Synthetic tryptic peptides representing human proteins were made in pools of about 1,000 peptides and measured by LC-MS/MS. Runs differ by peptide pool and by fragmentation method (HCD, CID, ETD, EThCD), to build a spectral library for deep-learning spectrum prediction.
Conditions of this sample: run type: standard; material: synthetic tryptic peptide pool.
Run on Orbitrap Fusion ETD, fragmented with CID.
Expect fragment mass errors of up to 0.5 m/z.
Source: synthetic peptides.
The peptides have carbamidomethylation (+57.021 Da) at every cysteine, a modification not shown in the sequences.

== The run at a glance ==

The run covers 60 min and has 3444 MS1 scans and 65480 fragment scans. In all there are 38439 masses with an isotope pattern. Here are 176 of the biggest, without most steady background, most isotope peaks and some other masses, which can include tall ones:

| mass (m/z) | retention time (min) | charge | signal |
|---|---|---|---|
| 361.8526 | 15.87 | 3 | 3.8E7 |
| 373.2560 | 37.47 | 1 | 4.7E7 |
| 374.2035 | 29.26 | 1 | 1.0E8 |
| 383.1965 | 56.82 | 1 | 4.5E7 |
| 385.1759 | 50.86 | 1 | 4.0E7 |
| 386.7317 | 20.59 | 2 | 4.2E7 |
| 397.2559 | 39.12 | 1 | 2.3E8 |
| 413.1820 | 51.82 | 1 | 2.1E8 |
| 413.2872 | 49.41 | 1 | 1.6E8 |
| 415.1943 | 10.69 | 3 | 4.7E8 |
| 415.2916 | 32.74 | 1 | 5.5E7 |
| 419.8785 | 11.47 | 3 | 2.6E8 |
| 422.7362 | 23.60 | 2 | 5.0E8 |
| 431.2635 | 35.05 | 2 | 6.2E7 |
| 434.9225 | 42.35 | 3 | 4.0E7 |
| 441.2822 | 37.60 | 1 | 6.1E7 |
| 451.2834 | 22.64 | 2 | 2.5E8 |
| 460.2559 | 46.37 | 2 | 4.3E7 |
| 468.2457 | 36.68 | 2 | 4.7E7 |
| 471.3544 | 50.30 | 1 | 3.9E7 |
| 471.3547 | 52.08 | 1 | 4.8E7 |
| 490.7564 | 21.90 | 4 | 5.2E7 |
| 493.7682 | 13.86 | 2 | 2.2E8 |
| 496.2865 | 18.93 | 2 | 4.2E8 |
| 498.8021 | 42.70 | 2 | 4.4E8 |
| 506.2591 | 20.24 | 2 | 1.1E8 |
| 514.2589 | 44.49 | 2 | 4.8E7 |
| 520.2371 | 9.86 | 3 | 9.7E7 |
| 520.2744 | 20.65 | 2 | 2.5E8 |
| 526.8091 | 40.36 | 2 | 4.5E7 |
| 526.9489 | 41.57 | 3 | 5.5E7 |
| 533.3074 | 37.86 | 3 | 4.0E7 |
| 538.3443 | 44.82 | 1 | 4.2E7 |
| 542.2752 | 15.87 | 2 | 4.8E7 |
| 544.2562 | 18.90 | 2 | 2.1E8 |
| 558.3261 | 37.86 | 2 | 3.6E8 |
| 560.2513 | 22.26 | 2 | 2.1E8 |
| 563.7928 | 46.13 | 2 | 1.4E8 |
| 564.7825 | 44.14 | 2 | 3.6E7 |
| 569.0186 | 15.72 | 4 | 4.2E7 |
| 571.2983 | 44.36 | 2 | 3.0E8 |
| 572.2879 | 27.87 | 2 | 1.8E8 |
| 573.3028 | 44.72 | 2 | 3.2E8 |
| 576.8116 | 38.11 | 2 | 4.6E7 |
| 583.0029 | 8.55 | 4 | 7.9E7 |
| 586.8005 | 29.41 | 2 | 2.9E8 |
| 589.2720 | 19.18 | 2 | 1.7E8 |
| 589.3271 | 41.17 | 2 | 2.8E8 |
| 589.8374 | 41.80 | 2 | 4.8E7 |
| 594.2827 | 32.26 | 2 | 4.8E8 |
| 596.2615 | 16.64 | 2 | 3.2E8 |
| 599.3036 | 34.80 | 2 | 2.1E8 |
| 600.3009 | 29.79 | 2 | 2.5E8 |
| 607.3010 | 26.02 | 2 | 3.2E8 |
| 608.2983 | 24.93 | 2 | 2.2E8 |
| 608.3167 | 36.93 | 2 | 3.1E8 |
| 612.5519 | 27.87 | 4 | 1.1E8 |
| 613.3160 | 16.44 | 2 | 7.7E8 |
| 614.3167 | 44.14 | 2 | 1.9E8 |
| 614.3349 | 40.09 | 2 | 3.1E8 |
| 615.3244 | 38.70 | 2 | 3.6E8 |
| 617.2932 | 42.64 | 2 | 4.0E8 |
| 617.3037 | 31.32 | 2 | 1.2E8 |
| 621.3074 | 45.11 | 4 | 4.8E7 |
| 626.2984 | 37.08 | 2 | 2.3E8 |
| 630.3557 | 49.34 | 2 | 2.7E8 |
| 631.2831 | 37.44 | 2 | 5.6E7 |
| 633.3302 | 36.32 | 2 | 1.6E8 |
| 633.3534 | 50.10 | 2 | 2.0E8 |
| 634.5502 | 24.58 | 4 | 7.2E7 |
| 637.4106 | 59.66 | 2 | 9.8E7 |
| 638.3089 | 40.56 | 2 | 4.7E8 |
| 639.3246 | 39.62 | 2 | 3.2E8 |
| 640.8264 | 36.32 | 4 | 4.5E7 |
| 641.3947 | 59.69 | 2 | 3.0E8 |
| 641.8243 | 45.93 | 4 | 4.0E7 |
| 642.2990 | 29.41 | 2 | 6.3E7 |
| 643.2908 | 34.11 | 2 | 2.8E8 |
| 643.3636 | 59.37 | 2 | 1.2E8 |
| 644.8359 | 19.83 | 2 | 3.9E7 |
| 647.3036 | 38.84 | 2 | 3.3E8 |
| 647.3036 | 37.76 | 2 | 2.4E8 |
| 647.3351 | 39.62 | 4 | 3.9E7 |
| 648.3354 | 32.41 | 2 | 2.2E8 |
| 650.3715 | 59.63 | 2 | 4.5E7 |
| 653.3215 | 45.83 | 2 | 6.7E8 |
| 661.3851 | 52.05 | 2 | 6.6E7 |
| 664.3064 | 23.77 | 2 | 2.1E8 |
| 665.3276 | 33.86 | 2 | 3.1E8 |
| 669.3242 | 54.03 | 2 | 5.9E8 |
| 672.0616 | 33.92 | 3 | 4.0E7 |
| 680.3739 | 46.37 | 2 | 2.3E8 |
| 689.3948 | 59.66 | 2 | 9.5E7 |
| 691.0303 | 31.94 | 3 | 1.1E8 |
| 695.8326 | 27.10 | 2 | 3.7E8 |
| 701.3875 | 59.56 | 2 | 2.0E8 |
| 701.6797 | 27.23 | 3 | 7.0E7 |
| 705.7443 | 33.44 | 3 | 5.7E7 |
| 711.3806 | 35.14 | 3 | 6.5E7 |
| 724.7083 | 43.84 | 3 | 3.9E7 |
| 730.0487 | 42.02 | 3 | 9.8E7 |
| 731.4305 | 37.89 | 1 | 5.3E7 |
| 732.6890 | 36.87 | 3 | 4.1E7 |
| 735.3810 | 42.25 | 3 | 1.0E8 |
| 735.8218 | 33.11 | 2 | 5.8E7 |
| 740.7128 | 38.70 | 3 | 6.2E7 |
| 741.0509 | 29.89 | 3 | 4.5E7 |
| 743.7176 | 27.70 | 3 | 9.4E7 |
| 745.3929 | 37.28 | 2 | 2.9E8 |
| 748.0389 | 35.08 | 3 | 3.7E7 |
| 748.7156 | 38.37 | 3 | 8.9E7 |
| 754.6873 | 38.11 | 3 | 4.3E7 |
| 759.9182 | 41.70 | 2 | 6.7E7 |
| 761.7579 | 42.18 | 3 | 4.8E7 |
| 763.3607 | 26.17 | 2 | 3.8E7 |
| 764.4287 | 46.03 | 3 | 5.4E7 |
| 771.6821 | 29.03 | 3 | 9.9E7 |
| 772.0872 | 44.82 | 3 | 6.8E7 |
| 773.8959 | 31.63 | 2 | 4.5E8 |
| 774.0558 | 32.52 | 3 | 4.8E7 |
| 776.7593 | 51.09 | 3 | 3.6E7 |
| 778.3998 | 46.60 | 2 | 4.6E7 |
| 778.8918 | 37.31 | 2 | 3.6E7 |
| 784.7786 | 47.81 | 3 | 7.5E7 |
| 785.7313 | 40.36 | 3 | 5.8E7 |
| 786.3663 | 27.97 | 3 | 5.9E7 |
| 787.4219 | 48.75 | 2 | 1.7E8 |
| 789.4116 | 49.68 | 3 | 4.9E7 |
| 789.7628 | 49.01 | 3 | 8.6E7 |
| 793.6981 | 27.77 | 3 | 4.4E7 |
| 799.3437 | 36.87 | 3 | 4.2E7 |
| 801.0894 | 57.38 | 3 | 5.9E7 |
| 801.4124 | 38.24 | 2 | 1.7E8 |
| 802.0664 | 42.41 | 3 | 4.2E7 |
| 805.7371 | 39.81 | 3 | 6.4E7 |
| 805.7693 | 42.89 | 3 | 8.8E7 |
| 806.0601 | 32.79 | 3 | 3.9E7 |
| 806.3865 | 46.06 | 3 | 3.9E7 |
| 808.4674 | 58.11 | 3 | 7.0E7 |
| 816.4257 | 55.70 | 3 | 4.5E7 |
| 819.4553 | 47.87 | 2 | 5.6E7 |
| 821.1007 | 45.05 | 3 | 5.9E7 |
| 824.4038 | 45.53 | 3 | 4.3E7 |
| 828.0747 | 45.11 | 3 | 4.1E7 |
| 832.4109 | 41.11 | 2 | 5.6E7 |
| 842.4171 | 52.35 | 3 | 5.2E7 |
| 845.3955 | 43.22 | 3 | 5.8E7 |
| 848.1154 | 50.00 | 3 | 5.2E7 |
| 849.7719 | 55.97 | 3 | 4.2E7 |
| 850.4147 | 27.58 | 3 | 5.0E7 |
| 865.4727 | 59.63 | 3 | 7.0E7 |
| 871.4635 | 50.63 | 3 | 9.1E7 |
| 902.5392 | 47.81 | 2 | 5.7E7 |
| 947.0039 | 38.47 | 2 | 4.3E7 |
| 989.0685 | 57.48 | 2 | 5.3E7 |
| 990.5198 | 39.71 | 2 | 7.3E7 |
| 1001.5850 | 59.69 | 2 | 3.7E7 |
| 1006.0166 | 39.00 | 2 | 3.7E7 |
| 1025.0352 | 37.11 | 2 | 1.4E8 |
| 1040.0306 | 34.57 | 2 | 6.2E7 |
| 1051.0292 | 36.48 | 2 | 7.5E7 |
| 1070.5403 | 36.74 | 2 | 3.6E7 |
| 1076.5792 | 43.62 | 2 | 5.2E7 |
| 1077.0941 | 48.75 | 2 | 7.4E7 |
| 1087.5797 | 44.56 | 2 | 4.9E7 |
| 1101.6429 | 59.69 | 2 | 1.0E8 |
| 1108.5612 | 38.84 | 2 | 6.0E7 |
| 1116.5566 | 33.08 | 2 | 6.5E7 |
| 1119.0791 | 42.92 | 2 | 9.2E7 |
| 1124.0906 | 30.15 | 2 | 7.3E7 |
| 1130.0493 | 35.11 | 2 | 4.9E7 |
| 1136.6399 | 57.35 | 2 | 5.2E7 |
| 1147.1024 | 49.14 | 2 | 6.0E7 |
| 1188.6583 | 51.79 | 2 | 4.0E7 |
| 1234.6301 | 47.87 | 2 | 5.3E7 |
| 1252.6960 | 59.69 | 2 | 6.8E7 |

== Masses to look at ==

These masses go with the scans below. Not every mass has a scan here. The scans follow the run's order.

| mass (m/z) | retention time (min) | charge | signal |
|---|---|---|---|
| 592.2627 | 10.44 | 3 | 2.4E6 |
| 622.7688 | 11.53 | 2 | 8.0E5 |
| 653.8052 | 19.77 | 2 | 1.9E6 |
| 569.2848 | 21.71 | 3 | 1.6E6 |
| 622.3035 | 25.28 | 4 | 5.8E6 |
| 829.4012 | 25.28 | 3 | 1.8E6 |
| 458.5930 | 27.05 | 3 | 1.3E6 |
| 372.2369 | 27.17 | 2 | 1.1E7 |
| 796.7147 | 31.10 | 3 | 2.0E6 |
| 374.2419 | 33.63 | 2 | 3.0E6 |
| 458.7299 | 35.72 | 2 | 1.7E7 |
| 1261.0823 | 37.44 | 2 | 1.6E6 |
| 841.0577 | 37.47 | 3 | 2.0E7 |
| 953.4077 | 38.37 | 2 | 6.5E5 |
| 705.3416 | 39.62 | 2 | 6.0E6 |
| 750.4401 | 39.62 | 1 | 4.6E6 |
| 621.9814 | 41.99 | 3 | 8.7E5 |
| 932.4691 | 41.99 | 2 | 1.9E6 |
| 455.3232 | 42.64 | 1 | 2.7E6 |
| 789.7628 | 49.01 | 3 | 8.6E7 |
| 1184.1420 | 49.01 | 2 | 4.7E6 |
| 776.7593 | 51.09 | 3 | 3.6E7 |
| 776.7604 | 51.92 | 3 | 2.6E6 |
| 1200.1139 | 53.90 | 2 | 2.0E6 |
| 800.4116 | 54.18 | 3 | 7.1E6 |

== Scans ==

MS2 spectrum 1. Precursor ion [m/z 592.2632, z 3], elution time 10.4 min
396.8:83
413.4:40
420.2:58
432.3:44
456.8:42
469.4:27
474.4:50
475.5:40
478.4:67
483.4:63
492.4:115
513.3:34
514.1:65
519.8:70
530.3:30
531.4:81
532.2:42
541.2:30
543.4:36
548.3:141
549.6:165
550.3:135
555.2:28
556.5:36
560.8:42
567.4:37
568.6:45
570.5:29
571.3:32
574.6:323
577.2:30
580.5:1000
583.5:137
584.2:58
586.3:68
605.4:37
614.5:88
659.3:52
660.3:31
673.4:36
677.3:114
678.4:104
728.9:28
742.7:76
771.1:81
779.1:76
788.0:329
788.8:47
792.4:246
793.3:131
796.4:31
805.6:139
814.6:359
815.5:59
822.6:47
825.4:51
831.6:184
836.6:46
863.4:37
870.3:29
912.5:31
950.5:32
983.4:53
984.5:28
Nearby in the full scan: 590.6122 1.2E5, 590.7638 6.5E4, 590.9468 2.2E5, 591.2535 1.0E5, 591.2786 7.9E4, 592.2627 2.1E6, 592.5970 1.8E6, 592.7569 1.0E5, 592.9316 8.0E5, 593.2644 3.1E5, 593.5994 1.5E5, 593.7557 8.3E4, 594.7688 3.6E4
Candidate: LSTQHEESADEQKGSE
Assignment confidence: 99%
Alternative assignments: none
Peaks accounted for:
| m/z | ion |
|---|---|
| 420.2 | y4 |
| 548.3 | y5 |
| 677.3 | y6 |
| 792.4 | y7 |
| 396.8 | y7++ |
| 863.4 | y8 |
| 950.5 | y9 |
| 788.0 | y14++ |
| 831.6 | y15++ |
| 567.4 | b5 |
| 825.4 | b7 |
| 912.5 | b8 |
| 983.4 | b9 |
| 492.4 | b9++ |
| 614.5 | b11++ |
| 771.1 | b14++ |
| 814.6 | b15++ |
| 805.6 | b15-H2O++ |
| 531.4 | y10-H2O++ or y5-NH3 |
| 793.3 | y7 M+1 |
| 984.5 | b9 M+1 |

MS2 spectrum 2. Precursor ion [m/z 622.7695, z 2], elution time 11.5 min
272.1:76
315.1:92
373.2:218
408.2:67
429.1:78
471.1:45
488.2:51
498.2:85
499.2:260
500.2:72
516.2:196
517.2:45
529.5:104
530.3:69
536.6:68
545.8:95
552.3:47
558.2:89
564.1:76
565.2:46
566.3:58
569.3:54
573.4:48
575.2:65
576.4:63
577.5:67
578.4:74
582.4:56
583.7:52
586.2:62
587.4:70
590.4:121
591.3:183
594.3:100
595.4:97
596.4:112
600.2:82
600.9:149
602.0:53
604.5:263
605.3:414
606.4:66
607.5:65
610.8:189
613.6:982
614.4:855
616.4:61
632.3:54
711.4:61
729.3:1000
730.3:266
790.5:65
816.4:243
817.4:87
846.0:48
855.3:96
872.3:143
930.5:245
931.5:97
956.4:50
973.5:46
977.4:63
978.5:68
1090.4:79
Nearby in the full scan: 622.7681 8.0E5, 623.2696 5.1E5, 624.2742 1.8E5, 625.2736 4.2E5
Candidate: GPCNSPGSDTPR
Assignment confidence: 99%
Alternative assignments: none
Peaks accounted for:
| m/z | ion |
|---|---|
| 272.1 | y2 |
| 373.2 | y3 |
| 575.2 | y5 |
| 632.3 | y6 |
| 729.3 | y7 |
| 816.4 | y8 |
| 930.5 | y9 |
| 1090.4 | y10 |
| 545.8 | y10++ |
| 594.3 | y11++ |
| 315.1 | b3 |
| 429.1 | b4 |
| 516.2 | b5 |
| 872.3 | b9 |
| 973.5 | b10 |
| 471.1 | y4-NH3 |
| 558.2 | y5-NH3 |
| 711.4 | y7-H2O |
| 498.2 | b5-H2O |
| 499.2 | b5-NH3 |
| 855.3 | b9-NH3 |
| 956.4 | b10-NH3 |
| 613.6 | precursor-H2O++ |
| 500.2 | b5-NH3 M+1 |
| 517.2 | b5 M+1 |
| 730.3 | y7 M+1 |
| 817.4 | y8 M+1 |
| 931.5 | y9 M+1 |

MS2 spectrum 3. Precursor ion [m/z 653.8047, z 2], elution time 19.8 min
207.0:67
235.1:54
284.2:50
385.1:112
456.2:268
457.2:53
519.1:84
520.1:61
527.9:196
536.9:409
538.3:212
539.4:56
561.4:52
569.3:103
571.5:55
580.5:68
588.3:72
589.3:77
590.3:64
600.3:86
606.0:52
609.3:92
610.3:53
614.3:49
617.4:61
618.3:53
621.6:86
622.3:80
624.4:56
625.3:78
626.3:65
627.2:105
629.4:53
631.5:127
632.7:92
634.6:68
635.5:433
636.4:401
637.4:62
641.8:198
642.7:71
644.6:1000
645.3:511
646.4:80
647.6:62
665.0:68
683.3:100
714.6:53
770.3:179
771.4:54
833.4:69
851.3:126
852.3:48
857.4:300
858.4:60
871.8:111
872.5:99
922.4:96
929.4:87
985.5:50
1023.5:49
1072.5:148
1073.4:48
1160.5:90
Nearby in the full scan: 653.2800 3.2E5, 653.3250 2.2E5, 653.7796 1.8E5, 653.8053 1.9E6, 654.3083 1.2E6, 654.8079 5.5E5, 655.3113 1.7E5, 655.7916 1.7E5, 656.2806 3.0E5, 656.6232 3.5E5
Candidate: SFSQSSNLATHQ
Assignment confidence: 99%
Alternative assignments: none
Peaks accounted for:
| m/z | ion |
|---|---|
| 284.2 | y2 |
| 385.1 | y3 |
| 456.2 | y4 |
| 569.3 | y5 |
| 683.3 | y6 |
| 770.3 | y7 |
| 857.4 | y8 |
| 985.5 | y9 |
| 1072.5 | y10 |
| 536.9 | y10++ |
| 235.1 | b2 |
| 624.4 | b6 |
| 851.3 | b8 |
| 922.4 | b9 |
| 1023.5 | b10 |
| 1160.5 | b11 |
| 527.9 | y10-H2O++ |
| 519.1 | b5-H2O |
| 833.4 | b8-H2O |
| 207.0 | a2 |
| 644.6 | precursor-H2O++ |
| 457.2 | y4 M+1 |
| 771.4 | y7 M+1 |
| 852.3 | b8 M+1 |
| 858.4 | y8 M+1 |
| 1073.4 | y10 M+1 |

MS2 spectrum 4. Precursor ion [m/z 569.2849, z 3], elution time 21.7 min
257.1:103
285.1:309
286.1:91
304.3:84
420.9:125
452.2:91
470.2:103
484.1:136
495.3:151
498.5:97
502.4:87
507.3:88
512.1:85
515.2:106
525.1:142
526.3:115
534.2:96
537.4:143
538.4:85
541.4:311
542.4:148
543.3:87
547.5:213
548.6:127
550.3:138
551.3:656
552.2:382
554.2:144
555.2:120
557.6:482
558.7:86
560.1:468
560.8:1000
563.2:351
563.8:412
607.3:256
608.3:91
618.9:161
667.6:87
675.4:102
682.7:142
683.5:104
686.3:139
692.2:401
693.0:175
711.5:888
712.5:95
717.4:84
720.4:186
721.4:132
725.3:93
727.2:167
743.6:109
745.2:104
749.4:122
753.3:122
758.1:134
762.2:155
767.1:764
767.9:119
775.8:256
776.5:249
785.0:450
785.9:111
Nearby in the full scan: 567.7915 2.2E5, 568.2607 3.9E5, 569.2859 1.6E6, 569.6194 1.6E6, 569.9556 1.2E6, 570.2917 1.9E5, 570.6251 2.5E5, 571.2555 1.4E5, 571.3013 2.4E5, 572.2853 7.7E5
Candidate: HFSQASSLQLHQSVH
Assignment confidence: 99%
Alternative assignments: none
Peaks accounted for:
| m/z | ion |
|---|---|
| 470.2 | y4 |
| 607.3 | y5 |
| 720.4 | y6 |
| 525.1 | y9++ |
| 711.5 | y13++ |
| 785.0 | y14++ |
| 285.1 | b2 |
| 745.2 | b7 |
| 550.3 | b10++ |
| 618.9 | b11++ |
| 767.1 | b14-H2O++ |
| 257.1 | a2 |
| 775.8 | b14++ or y14-H2O++ |
| 563.2 | precursor-H2O+++ |
| 608.3 | y5 M+1 |

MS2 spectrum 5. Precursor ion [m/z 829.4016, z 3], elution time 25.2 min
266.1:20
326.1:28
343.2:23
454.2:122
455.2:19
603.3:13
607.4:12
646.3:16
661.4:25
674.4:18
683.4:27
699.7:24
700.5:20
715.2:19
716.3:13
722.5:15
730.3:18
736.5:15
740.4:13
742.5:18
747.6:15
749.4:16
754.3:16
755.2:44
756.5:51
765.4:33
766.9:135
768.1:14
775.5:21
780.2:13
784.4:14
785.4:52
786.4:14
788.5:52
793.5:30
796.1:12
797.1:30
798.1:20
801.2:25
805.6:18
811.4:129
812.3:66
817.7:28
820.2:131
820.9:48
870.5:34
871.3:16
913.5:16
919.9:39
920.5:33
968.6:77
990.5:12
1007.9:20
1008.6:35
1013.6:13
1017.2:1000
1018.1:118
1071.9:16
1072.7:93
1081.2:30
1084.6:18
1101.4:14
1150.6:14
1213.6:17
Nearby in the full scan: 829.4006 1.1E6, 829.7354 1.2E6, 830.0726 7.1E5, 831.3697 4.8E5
Candidate: MGHQPPPPTQQHCITDNSLSLK
Assignment confidence: 99%
Alternative assignments: none
Peaks accounted for:
| m/z | ion |
|---|---|
| 661.4 | y6 |
| 919.9 | y16++ |
| 968.6 | y17++ |
| 1017.2 | y18++ |
| 1081.2 | y19++ |
| 766.9 | y20+++ |
| 326.1 | b3 |
| 454.2 | b4 |
| 455.2 | b4 M+1 |

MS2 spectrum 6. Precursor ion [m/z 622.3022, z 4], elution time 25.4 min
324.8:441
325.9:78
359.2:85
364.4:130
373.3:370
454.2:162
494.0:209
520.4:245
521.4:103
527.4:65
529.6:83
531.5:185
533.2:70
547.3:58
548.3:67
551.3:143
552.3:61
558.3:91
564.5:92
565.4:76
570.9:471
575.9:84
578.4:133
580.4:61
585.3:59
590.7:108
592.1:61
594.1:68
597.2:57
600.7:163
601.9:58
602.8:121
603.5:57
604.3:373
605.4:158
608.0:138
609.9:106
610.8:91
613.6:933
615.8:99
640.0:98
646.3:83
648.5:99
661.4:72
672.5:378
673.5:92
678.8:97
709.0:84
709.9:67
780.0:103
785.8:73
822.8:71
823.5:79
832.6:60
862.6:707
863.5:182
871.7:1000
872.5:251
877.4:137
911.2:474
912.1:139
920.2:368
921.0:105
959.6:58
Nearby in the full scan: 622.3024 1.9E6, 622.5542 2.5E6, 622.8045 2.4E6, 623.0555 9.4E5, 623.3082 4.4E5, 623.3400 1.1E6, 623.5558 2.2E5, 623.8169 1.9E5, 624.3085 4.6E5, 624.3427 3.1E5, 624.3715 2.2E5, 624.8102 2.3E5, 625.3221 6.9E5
Same neutral mass as scan 5, in a different charge state and at about the same time. Recurring here: that scan's b4, y6 and y16++.
Candidate: MGHQPPPPTQQHCITDNSLSLK
Assignment confidence: 99%
Alternative assignments: none
Peaks accounted for:
| m/z | ion |
|---|---|
| 547.3 | y5 |
| 661.4 | y6 |
| 877.4 | y8 |
| 871.7 | y15++ |
| 920.2 | y16++ |
| 646.3 | y17+++ |
| 454.2 | b4 |
| 551.3 | b5 |
| 648.5 | b6 |
| 324.8 | b6++ |
| 373.3 | b7++ |
| 600.7 | b11++ |
| 570.9 | b15+++ |
| 533.2 | b5-H2O |
| 552.3 | b5 M+1 |

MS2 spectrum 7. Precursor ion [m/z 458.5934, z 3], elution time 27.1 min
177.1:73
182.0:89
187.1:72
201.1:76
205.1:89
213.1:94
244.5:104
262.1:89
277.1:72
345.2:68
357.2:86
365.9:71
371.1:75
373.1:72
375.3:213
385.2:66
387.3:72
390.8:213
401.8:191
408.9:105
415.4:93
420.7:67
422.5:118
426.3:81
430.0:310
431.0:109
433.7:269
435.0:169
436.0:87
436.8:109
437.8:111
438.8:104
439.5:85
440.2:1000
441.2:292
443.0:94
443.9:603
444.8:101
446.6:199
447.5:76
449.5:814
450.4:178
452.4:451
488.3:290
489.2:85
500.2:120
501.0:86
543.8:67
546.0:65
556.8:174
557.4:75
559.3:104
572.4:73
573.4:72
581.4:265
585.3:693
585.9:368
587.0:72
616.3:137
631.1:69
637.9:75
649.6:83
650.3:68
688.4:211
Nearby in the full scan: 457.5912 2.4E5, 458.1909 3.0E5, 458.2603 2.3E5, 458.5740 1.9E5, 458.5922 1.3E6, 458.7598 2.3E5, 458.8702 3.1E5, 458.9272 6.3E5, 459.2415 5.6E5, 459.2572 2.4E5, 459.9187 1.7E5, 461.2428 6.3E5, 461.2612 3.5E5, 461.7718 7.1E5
Candidate: GFGPRSQGVILSR
Assignment confidence: 99%
Alternative assignments: none
Peaks accounted for:
| m/z | ion |
|---|---|
| 375.3 | y3 |
| 488.3 | y4 |
| 430.0 | y8++ |
| 585.3 | y11++ |
| 205.1 | b2 |
| 443.9 | b9++ |
| 500.2 | b10++ |
| 187.1 | b2-H2O |
| 177.1 | a2 |
| 262.1 | y2 or b3 |
| 556.8 | b11++ or y10++ |
| 489.2 | y4 M+1 |

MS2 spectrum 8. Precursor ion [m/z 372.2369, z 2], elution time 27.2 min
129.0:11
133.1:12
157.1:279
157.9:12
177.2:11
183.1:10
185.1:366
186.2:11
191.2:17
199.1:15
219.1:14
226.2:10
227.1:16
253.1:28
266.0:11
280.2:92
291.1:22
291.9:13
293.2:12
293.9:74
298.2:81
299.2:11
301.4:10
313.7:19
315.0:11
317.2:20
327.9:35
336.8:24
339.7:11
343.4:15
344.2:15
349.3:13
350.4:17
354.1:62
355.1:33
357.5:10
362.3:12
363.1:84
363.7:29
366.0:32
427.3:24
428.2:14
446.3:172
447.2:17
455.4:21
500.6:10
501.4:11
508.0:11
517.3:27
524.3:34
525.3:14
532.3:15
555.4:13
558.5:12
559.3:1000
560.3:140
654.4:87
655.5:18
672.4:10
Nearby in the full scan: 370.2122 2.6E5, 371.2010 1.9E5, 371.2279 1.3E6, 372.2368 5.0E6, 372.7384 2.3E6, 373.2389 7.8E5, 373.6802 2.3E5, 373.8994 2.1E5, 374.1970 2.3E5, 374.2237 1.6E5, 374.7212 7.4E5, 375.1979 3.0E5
Candidate: ALLEKVA
Assignment confidence: 99%
Alternative assignments: none
Peaks accounted for:
| m/z | ion |
|---|---|
| 317.2 | y3 |
| 446.3 | y4 |
| 559.3 | y5 |
| 336.8 | y6++ |
| 185.1 | b2 |
| 298.2 | b3 |
| 427.3 | b4 |
| 654.4 | b6 |
| 280.2 | b3-H2O |
| 157.1 | a2 |
| 363.1 | precursor-H2O++ |
| 447.2 | y4 M+1 |
| 560.3 | y5 M+1 |
| 655.5 | b6 M+1 |

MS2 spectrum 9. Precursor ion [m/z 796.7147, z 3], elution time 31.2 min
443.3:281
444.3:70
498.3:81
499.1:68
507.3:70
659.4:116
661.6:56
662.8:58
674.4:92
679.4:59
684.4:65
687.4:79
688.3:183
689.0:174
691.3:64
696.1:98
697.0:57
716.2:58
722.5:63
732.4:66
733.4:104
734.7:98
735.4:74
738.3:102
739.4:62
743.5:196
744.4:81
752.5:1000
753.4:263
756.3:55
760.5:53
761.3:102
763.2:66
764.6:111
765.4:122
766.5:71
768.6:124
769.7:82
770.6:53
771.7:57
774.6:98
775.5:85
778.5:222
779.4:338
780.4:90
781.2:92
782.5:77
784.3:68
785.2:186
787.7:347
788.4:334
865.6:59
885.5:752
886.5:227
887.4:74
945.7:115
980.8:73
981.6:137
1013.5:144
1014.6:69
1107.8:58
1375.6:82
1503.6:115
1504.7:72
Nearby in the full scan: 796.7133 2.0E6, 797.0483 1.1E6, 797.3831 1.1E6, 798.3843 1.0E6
Candidate: GELQACSSEHYLQPETNGVIR
Assignment confidence: 99%
Alternative assignments: none
Peaks accounted for:
| m/z | ion |
|---|---|
| 659.4 | y6 |
| 788.4 | y7 |
| 885.5 | y8 |
| 443.3 | y8++ |
| 1013.5 | y9 |
| 507.3 | y9++ |
| 778.5 | y13++ |
| 945.7 | y16++ |
| 980.8 | y17++ |
| 734.7 | y19+++ |
| 1375.6 | b12 |
| 688.3 | b12++ |
| 1503.6 | b13 |
| 752.5 | b13++ |
| 1107.8 | b20++ |
| 679.4 | b12-H2O++ |
| 743.5 | b13-H2O++ |
| 886.5 | y8 M+1 |
| 1014.6 | y9 M+1 |
| 1504.7 | b13 M+1 |

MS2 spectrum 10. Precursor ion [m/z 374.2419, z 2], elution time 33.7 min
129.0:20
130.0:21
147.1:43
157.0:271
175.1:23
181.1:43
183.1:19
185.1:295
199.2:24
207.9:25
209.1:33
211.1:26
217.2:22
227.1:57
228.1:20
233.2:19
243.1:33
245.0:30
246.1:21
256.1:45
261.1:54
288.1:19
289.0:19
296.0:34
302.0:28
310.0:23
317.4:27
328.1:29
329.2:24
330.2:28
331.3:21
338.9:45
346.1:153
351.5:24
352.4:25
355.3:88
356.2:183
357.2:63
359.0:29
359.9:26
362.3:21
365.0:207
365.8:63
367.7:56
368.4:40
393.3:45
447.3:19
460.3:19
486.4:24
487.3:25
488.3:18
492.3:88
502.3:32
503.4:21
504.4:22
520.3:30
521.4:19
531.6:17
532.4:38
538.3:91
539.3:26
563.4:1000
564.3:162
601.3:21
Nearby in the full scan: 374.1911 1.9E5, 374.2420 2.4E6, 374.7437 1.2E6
Candidate: ALAVFVK
Assignment confidence: 99%
Alternative assignments: none
Peaks accounted for:
| m/z | ion |
|---|---|
| 147.1 | y1 |
| 393.3 | y3 |
| 492.3 | y4 |
| 563.4 | y5 |
| 185.1 | b2 |
| 256.1 | b3 |
| 355.3 | b4 |
| 502.3 | b5 |
| 601.3 | b6 |
| 157.0 | a2 |
| 564.3 | y5 M+1 |

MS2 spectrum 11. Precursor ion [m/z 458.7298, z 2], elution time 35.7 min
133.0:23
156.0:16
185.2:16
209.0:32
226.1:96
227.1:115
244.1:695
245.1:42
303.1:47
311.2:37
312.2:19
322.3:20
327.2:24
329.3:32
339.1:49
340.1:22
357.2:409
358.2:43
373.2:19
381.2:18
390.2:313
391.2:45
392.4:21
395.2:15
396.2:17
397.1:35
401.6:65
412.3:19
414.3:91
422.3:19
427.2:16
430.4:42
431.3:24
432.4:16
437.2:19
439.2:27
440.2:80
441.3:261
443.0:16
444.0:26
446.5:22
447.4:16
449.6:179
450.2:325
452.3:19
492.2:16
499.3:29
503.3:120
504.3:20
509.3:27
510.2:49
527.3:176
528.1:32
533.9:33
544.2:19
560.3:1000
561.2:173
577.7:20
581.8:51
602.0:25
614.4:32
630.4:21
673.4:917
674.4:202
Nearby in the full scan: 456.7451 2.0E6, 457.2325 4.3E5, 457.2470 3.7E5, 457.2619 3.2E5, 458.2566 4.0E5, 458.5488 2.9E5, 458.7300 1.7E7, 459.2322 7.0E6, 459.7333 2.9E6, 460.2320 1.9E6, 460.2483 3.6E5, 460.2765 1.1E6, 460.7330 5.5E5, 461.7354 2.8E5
Candidate: DQLGLSFH
Assignment confidence: 99%
Alternative assignments: none
Peaks accounted for:
| m/z | ion |
|---|---|
| 303.1 | y2 |
| 390.2 | y3 |
| 503.3 | y4 |
| 560.3 | y5 |
| 673.4 | y6 |
| 244.1 | b2 |
| 357.2 | b3 |
| 414.3 | b4 |
| 527.3 | b5 |
| 614.4 | b6 |
| 226.1 | b2-H2O |
| 227.1 | b2-NH3 |
| 339.1 | b3-H2O |
| 397.1 | b4-NH3 |
| 509.3 | b5-H2O |
| 510.2 | b5-NH3 |
| 449.6 | precursor-H2O++ |
| 358.2 | b3 M+1 |
| 391.2 | y3 M+1 |
| 504.3 | y4 M+1 |
| 528.1 | b5 M+1 |
| 561.2 | y5 M+1 |
| 674.4 | y6 M+1 |

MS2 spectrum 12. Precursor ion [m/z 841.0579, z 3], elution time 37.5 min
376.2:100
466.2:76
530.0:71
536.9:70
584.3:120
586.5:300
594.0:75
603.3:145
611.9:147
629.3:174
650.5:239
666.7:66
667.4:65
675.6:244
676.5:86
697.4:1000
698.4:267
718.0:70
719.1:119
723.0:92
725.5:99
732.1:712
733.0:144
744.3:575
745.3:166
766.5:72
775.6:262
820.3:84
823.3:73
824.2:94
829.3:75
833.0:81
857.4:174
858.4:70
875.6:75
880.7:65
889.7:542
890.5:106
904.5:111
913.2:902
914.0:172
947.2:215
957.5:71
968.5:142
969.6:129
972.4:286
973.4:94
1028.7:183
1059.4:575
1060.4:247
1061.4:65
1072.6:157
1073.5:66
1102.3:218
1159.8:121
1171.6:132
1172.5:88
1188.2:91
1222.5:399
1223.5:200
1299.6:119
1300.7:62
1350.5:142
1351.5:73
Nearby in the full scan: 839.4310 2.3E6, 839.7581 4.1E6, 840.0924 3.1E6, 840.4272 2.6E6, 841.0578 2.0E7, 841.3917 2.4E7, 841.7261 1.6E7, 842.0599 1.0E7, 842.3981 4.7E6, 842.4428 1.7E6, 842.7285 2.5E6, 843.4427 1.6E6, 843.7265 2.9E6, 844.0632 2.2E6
Candidate: NRLAEIPYDVQYSDIDYM(+15.99)DGK
Assignment confidence: 99%
Alternative assignments: none
Peaks accounted for:
| m/z | ion |
|---|---|
| 466.2 | y4 |
| 629.3 | y5 |
| 744.3 | y6 |
| 857.4 | y7 |
| 972.4 | y8 |
| 1059.4 | y9 |
| 1222.5 | y10 |
| 611.9 | y10++ |
| 1350.5 | y11 |
| 725.5 | y12++ |
| 913.2 | y15++ |
| 584.3 | b5 |
| 697.4 | b6 |
| 957.5 | b8 |
| 1072.6 | b9 |
| 536.9 | b9++ |
| 1171.6 | b10 |
| 586.5 | b10++ |
| 1299.6 | b11 |
| 650.5 | b11++ |
| 732.1 | b12++ |
| 775.6 | b13++ |
| 833.0 | b14++ |
| 889.7 | b15++ |
| 947.2 | b16++ |
| 1028.7 | b17++ |
| 1102.3 | b18++ |
| 1159.8 | b19++ |
| 1188.2 | b20++ |
| 723.0 | b12-H2O++ |
| 698.4 | b6 M+1 |
| 745.3 | y6 M+1 |
| 858.4 | y7 M+1 |
| 973.4 | y8 M+1 |
| 1060.4 | y9 M+1 |
| 1073.5 | b9 M+1 |
| 1172.5 | b10 M+1 |
| 1223.5 | y10 M+1 |
| 1300.7 | b11 M+1 |
| 1351.5 | y11 M+1 |

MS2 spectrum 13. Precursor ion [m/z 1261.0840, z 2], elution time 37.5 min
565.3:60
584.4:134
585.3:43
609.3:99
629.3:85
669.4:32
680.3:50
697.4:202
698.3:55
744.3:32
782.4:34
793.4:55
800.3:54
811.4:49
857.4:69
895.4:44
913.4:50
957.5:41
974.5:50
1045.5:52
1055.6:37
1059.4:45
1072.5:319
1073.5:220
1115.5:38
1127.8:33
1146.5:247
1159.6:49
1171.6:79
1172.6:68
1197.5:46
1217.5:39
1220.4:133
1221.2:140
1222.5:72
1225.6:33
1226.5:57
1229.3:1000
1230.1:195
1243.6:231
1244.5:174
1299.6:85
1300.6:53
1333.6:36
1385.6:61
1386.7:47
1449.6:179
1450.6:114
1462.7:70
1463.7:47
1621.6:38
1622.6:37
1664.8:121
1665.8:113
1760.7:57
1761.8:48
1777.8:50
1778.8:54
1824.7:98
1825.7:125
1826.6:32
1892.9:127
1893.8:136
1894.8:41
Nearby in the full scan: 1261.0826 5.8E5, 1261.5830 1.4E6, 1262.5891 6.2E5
The same neutral mass as scan 12, at another charge and at about the same time. Recurring here: scan 12's b9, b10, b11, y5, y6, y7, y9 and y10.
Candidate: NRLAEIPYDVQYSDIDYM(+15.99)DGK
Assignment confidence: 99%
Alternative assignments: none
Peaks accounted for:
| m/z | ion |
|---|---|
| 629.3 | y5 |
| 744.3 | y6 |
| 857.4 | y7 |
| 1059.4 | y9 |
| 1222.5 | y10 |
| 1449.6 | y12 |
| 1824.7 | y15 |
| 584.4 | b5 |
| 697.4 | b6 |
| 957.5 | b8 |
| 1072.5 | b9 |
| 1171.6 | b10 |
| 1299.6 | b11 |
| 1462.7 | b12 |
| 1664.8 | b14 |
| 1777.8 | b15 |
| 1892.9 | b16 |
| 1333.6 | y11-NH3 |
| 680.3 | b6-NH3 |
| 1055.6 | b9-NH3 |
| 669.4 | a6 |
| 585.3 | b5 M+1 |
| 698.3 | b6 M+1 |
| 1073.5 | b9 M+1 |
| 1172.6 | b10 M+1 |
| 1300.6 | b11 M+1 |
| 1450.6 | y12 M+1 |
| 1463.7 | b12 M+1 |
| 1665.8 | b14 M+1 |
| 1778.8 | b15 M+1 |
| 1825.7 | y15 M+1 |
| 1893.8 | b16 M+1 |

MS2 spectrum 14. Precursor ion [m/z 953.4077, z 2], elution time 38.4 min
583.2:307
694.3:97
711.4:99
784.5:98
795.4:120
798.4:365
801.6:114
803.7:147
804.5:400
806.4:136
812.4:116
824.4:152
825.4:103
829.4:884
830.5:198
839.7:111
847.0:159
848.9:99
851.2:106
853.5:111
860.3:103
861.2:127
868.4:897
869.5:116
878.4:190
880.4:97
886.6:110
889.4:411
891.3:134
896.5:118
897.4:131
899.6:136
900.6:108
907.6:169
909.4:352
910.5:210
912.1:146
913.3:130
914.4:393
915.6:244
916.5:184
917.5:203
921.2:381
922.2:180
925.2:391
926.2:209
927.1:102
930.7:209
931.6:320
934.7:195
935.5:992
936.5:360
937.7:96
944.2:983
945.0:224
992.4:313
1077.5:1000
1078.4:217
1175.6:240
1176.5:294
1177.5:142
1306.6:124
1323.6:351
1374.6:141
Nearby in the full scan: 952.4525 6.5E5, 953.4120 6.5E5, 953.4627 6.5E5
Candidate: HGEQMPSFYPAENLDNG
Assignment confidence: 90%
Alternative assignments: none
Peaks accounted for:
| m/z | ion |
|---|---|
| 829.4 | y8 |
| 992.4 | y9 |
| 1323.6 | y12 |
| 583.2 | b5 |
| 914.4 | b8 |
| 1077.5 | b9 |
| 1374.6 | b12 |
| 896.5 | b8-H2O |
| 897.4 | b8-NH3 |
| 944.2 | precursor-H2O++ |
| 830.5 | y8 M+1 |
| 915.6 | b8 M+1 |
| 1078.4 | b9 M+1 |

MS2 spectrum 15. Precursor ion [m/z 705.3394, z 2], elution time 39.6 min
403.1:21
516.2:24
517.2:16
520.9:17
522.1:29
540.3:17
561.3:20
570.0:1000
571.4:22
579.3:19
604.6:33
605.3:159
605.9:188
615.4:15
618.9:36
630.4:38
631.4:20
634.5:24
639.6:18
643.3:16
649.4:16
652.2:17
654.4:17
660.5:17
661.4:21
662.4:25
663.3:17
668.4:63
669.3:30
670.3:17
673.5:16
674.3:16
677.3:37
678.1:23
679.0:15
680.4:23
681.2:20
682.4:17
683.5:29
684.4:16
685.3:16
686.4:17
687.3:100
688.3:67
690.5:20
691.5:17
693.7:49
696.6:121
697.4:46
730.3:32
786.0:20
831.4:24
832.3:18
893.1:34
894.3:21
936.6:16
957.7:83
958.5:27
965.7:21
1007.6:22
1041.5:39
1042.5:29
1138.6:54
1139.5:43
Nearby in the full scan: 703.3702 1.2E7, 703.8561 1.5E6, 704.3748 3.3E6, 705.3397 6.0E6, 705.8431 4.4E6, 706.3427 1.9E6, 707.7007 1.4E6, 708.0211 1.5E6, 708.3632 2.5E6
Candidate: AEAPPLTDVLCSH
Assignment confidence: 99%
Alternative assignments: none
Peaks accounted for:
| m/z | ion |
|---|---|
| 403.1 | y3 |
| 516.2 | y4 |
| 730.3 | y6 |
| 831.4 | y7 |
| 1041.5 | y9 |
| 1138.6 | y10 |
| 570.0 | y10++ |
| 605.3 | y11++ |
| 680.4 | b7 |
| 1007.6 | b10 |
| 561.3 | b6-H2O |
| 662.4 | b7-H2O |
| 696.6 | precursor-H2O++ |
| 1042.5 | y9 M+1 |
| 1139.5 | y10 M+1 |

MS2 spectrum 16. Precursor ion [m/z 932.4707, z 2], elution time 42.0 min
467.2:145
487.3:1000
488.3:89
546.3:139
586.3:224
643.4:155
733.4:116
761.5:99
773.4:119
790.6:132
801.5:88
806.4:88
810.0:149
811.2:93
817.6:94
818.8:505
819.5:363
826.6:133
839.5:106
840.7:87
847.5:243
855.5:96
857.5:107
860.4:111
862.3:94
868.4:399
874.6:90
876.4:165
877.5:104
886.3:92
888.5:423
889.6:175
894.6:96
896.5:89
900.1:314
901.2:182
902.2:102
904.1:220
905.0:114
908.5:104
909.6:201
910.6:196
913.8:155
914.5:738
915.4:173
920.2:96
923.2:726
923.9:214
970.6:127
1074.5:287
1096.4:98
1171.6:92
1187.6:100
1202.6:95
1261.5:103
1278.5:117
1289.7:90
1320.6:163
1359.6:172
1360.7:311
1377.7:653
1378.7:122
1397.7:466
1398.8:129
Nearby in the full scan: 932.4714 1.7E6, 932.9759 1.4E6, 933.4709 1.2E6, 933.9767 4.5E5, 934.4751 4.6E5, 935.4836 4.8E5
Candidate: GLGAEFSQNLNFVPSQR
Assignment confidence: 99%
Alternative assignments: none
Peaks accounted for:
| m/z | ion |
|---|---|
| 487.3 | y4 |
| 586.3 | y5 |
| 733.4 | y6 |
| 1074.5 | y9 |
| 1202.6 | y10 |
| 1289.7 | y11 |
| 818.8 | y14++ |
| 904.1 | y16++ |
| 1278.5 | b12 |
| 1377.7 | b13 |
| 773.4 | b8-NH3 |
| 886.3 | b9-H2O |
| 1261.5 | b12-NH3 |
| 1359.6 | b13-H2O |
| 876.4 | a9 |
| 847.5 | y7 or y15++ |
| 923.2 | precursor-H2O++ |
| 488.3 | y4 M+1 |
| 1378.7 | b13 M+1 |

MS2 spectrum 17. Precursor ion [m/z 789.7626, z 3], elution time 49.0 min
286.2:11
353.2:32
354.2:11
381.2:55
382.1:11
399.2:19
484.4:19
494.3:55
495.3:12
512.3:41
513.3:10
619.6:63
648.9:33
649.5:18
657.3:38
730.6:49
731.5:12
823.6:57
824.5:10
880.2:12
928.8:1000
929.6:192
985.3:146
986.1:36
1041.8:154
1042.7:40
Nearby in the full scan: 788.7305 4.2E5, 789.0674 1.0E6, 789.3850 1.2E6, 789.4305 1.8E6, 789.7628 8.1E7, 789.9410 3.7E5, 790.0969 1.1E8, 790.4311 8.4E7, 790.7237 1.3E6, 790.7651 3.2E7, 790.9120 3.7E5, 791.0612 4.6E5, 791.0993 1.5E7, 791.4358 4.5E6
Candidate: EGVILPIWYPENPSLGDKIAR
Assignment confidence: 90%
Alternative assignments: none
Peaks accounted for:
| m/z | ion |
|---|---|
| 648.9 | y12++ |
| 730.6 | y13++ |
| 823.6 | y14++ |
| 928.8 | y16++ |
| 619.6 | y16+++ |
| 985.3 | y17++ |
| 657.3 | y17+++ |
| 1041.8 | y18++ |
| 286.2 | b3 |
| 399.2 | b4 |
| 512.3 | b5 |
| 381.2 | b4-H2O |
| 494.3 | b5-H2O |
| 382.1 | b4-H2O M+1 |
| 495.3 | b5-H2O M+1 |
| 513.3 | b5 M+1 |

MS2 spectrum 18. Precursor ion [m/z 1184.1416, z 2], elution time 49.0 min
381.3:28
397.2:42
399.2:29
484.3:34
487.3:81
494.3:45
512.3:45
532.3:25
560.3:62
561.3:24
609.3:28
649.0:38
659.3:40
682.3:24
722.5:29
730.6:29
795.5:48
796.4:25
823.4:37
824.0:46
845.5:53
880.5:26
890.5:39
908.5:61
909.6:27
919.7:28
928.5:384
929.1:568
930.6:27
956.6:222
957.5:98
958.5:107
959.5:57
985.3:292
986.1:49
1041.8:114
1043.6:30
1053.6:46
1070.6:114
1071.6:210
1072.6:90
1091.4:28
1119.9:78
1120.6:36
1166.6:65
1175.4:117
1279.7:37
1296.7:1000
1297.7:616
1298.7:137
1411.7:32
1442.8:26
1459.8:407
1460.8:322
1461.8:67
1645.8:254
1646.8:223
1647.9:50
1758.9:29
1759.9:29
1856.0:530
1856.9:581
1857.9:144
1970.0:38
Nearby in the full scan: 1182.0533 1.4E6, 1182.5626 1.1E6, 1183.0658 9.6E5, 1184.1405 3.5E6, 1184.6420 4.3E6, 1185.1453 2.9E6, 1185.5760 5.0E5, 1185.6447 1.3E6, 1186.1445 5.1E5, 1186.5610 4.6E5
Same neutral mass as scan 17, at another charge and at about the same time. Recurring here: scan 17's b4, b5, y12++, y13++, y14++, y16++, y17++ and y18++.
Candidate: EGVILPIWYPENPSLGDKIAR
Assignment confidence: 99%
Alternative assignments: none
Peaks accounted for:
| m/z | ion |
|---|---|
| 487.3 | y4 |
| 659.3 | y6 |
| 956.6 | y9 |
| 1070.6 | y10 |
| 1296.7 | y12 |
| 649.0 | y12++ |
| 1459.8 | y13 |
| 730.6 | y13++ |
| 1645.8 | y14 |
| 823.4 | y14++ |
| 1758.9 | y15 |
| 1856.0 | y16 |
| 928.5 | y16++ |
| 985.3 | y17++ |
| 1041.8 | y18++ |
| 399.2 | b4 |
| 512.3 | b5 |
| 609.3 | b6 |
| 722.5 | b7 |
| 908.5 | b8 |
| 1071.6 | b9 |
| 1411.7 | b12 |
| 1442.8 | y13-NH3 |
| 381.3 | b4-H2O |
| 494.3 | b5-H2O |
| 890.5 | b8-H2O |
| 484.3 | a5 |
| 880.5 | a8 |
| 1043.6 | a9 |
| 1175.4 | precursor-H2O++ |
| 909.6 | b8 M+1 |
| 957.5 | y9 M+1 |
| 1072.6 | b9 M+1 |
| 1460.8 | y13 M+1 |
| 1646.8 | y14 M+1 |
| 1759.9 | y15 M+1 |
| 1856.9 | y16 M+1 |

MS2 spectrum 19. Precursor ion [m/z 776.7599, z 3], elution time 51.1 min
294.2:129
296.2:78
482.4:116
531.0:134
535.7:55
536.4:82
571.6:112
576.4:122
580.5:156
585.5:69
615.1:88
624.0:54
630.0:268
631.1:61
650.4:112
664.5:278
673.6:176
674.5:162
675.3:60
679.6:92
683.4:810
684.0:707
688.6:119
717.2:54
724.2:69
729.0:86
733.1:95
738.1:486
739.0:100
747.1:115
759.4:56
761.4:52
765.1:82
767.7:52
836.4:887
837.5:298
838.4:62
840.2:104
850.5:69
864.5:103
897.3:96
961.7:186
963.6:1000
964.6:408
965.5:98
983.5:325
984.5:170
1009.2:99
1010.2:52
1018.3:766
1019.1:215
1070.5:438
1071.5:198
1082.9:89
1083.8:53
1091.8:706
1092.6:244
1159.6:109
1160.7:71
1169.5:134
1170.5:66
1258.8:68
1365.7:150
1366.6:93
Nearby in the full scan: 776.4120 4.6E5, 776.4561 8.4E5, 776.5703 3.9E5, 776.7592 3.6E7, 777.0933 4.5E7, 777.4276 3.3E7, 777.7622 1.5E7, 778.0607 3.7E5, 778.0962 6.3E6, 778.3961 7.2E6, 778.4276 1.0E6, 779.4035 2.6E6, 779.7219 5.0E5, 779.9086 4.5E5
Candidate: IALTHGASLVPVVSFGENELFK
Assignment confidence: 99%
Alternative assignments: none
Peaks accounted for:
| m/z | ion |
|---|---|
| 294.2 | y2 |
| 650.4 | y5 |
| 836.4 | y7 |
| 983.5 | y8 |
| 1070.5 | y9 |
| 535.7 | y9++ |
| 1169.5 | y10 |
| 585.5 | y10++ |
| 1365.7 | y12 |
| 683.4 | y12++ |
| 733.1 | y13++ |
| 864.5 | b9 |
| 963.6 | b10 |
| 482.4 | b10++ |
| 531.0 | b11++ |
| 1159.6 | b12 |
| 580.5 | b12++ |
| 1258.8 | b13 |
| 630.0 | b13++ |
| 673.6 | b14++ |
| 747.1 | b15++ |
| 840.2 | b17++ |
| 961.7 | b19++ |
| 1018.3 | b20++ |
| 1091.8 | b21++ |
| 761.4 | y6-H2O |
| 571.6 | b12-H2O++ |
| 738.1 | b15-H2O++ |
| 1009.2 | b20-H2O++ |
| 536.4 | y4 or b5 |
| 664.5 | b14-H2O++ or b7 |
| 897.3 | b18++ or y17++ |
| 837.5 | y7 M+1 |
| 964.6 | b10 M+1 |
| 984.5 | y8 M+1 |
| 1071.5 | y9 M+1 |
| 1160.7 | b12 M+1 |
| 1170.5 | y10 M+1 |
| 1366.6 | y12 M+1 |

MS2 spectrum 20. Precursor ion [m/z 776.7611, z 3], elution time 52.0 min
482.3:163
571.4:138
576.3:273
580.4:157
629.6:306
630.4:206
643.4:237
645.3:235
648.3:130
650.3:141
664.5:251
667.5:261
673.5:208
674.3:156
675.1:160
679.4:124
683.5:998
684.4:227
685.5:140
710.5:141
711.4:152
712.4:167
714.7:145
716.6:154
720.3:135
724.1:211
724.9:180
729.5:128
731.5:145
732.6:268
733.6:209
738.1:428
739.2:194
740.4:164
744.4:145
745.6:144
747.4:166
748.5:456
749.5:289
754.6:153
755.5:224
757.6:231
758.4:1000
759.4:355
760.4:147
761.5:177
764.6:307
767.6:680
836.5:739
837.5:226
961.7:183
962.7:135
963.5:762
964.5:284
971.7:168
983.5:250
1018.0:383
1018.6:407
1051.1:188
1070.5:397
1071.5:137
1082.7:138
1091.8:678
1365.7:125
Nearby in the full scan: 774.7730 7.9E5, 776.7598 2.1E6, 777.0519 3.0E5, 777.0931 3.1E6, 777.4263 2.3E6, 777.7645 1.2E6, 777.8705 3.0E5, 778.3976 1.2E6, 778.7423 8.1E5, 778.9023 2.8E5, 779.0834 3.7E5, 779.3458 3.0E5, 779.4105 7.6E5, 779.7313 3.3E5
Same precursor as scan 19. The peaks in common include that scan's b20++, b21++, y5, y7, y8, y9, y12 and y12++.
Candidate: IALTHGASLVPVVSFGENELFK
Assignment confidence: 99%
Alternative assignments: none
Peaks accounted for:
| m/z | ion |
|---|---|
| 650.3 | y5 |
| 836.5 | y7 |
| 983.5 | y8 |
| 1070.5 | y9 |
| 1365.7 | y12 |
| 683.5 | y12++ |
| 963.5 | b10 |
| 482.3 | b10++ |
| 580.4 | b12++ |
| 629.6 | b13++ |
| 673.5 | b14++ |
| 747.4 | b15++ |
| 961.7 | b19++ |
| 1018.0 | b20++ |
| 1091.8 | b21++ |
| 571.4 | b12-H2O++ |
| 738.1 | b15-H2O++ |
| 1082.7 | b21-H2O++ |
| 664.5 | b14-H2O++ or b7 |
| 837.5 | y7 M+1 |
| 964.5 | b10 M+1 |
| 1071.5 | y9 M+1 |

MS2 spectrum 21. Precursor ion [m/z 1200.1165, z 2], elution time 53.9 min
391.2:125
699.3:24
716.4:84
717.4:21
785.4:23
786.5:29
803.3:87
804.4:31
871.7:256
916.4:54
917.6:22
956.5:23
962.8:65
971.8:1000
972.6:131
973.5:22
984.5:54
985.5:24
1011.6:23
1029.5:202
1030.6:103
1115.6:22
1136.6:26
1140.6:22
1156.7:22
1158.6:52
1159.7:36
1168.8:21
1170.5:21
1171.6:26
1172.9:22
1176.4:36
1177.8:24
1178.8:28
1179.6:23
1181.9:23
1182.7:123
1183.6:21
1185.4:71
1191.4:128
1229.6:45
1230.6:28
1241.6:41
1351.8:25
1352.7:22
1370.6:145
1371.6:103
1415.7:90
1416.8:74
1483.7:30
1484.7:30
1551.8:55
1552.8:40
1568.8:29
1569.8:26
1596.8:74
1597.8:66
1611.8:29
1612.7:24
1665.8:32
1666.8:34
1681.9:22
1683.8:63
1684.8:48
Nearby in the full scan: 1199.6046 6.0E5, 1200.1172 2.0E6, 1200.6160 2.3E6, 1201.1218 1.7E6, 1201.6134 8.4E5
Candidate: AALSDAELGRWAELLSPLDESR
Assignment confidence: 99%
Alternative assignments: none
Peaks accounted for:
| m/z | ion |
|---|---|
| 391.2 | y3 |
| 716.4 | y6 |
| 803.3 | y7 |
| 916.4 | y8 |
| 1029.5 | y9 |
| 1158.6 | y10 |
| 1229.6 | y11 |
| 1415.7 | y12 |
| 871.7 | y15++ |
| 971.8 | y17++ |
| 984.5 | b10 |
| 1170.5 | b11 |
| 1241.6 | b12 |
| 1370.6 | b13 |
| 1483.7 | b14 |
| 1596.8 | b15 |
| 1683.8 | b16 |
| 785.4 | y7-H2O |
| 1011.6 | y9-H2O |
| 1140.6 | y10-H2O |
| 1611.8 | y14-NH3 |
| 1665.8 | b16-H2O |
| 956.5 | a10 |
| 1191.4 | precursor-H2O++ |
| 717.4 | y6 M+1 |
| 804.4 | y7 M+1 |
| 917.6 | y8 M+1 |
| 985.5 | b10 M+1 |
| 1030.6 | y9 M+1 |
| 1159.7 | y10 M+1 |
| 1230.6 | y11 M+1 |
| 1371.6 | b13 M+1 |
| 1416.8 | y12 M+1 |
| 1484.7 | b14 M+1 |
| 1597.8 | b15 M+1 |
| 1612.7 | y14-NH3 M+1 |
| 1684.8 | b16 M+1 |

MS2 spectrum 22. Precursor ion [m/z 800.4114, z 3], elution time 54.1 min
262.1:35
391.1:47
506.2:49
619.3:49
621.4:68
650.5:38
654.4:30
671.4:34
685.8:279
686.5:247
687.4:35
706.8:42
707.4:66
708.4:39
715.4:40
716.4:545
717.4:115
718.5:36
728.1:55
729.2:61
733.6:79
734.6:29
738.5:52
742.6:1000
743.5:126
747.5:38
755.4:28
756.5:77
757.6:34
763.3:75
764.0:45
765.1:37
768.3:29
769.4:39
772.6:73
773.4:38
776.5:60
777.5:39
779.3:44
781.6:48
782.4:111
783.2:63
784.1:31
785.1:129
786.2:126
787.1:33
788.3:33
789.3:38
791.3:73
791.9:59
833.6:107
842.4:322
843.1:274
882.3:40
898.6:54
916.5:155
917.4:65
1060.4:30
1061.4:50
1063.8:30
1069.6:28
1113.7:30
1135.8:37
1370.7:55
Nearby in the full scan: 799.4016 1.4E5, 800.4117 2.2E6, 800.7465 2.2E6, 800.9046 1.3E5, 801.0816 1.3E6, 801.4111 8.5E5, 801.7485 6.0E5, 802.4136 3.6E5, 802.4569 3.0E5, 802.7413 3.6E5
The same neutral mass as scan 21, at another charge and at about the same time. Shared peaks include that scan's b13, y3, y6 and y8.
Candidate: AALSDAELGRWAELLSPLDESR
Assignment confidence: 90%
Alternative assignments: none
Peaks accounted for:
| m/z | ion |
|---|---|
| 262.1 | y2 |
| 391.1 | y3 |
| 506.2 | y4 |
| 619.3 | y5 |
| 716.4 | y6 |
| 916.5 | y8 |
| 621.4 | b12++ |
| 1370.7 | b13 |
| 685.8 | b13++ |
| 742.6 | b14++ |
| 842.4 | b16++ |
| 1069.6 | b20++ |
| 833.6 | b16-H2O++ |
| 717.4 | y6 M+1 |
| 917.4 | y8 M+1 |

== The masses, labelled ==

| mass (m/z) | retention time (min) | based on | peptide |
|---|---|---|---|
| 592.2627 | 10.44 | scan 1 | LSTQHEESADEQKGSE |
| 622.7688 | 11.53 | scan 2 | GPCNSPGSDTPR |
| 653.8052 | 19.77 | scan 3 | SFSQSSNLATHQ |
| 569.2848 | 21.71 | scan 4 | HFSQASSLQLHQSVH |
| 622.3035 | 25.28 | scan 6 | MGHQPPPPTQQHCITDNSLSLK |
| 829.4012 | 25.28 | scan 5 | MGHQPPPPTQQHCITDNSLSLK |
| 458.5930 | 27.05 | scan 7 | GFGPRSQGVILSR |
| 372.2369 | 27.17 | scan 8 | ALLEKVA |
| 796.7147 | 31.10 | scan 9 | GELQACSSEHYLQPETNGVIR |
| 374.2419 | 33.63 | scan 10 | ALAVFVK |
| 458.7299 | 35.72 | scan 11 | DQLGLSFH |
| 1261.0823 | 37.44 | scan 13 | NRLAEIPYDVQYSDIDYM(+15.99)DGK |
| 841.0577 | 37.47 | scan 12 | NRLAEIPYDVQYSDIDYM(+15.99)DGK |
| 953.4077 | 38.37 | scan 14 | HGEQMPSFYPAENLDNG |
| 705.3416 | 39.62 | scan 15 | AEAPPLTDVLCSH |
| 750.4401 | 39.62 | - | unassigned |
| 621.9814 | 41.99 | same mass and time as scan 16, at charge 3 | GLGAEFSQNLNFVPSQR |
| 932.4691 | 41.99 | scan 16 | GLGAEFSQNLNFVPSQR |
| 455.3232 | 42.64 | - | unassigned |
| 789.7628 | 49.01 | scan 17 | EGVILPIWYPENPSLGDKIAR |
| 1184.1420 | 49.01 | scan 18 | EGVILPIWYPENPSLGDKIAR |
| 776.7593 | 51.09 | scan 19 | IALTHGASLVPVVSFGENELFK |
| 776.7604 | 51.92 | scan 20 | IALTHGASLVPVVSFGENELFK |
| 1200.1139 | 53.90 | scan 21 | AALSDAELGRWAELLSPLDESR |
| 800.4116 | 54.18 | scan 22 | AALSDAELGRWAELLSPLDESR |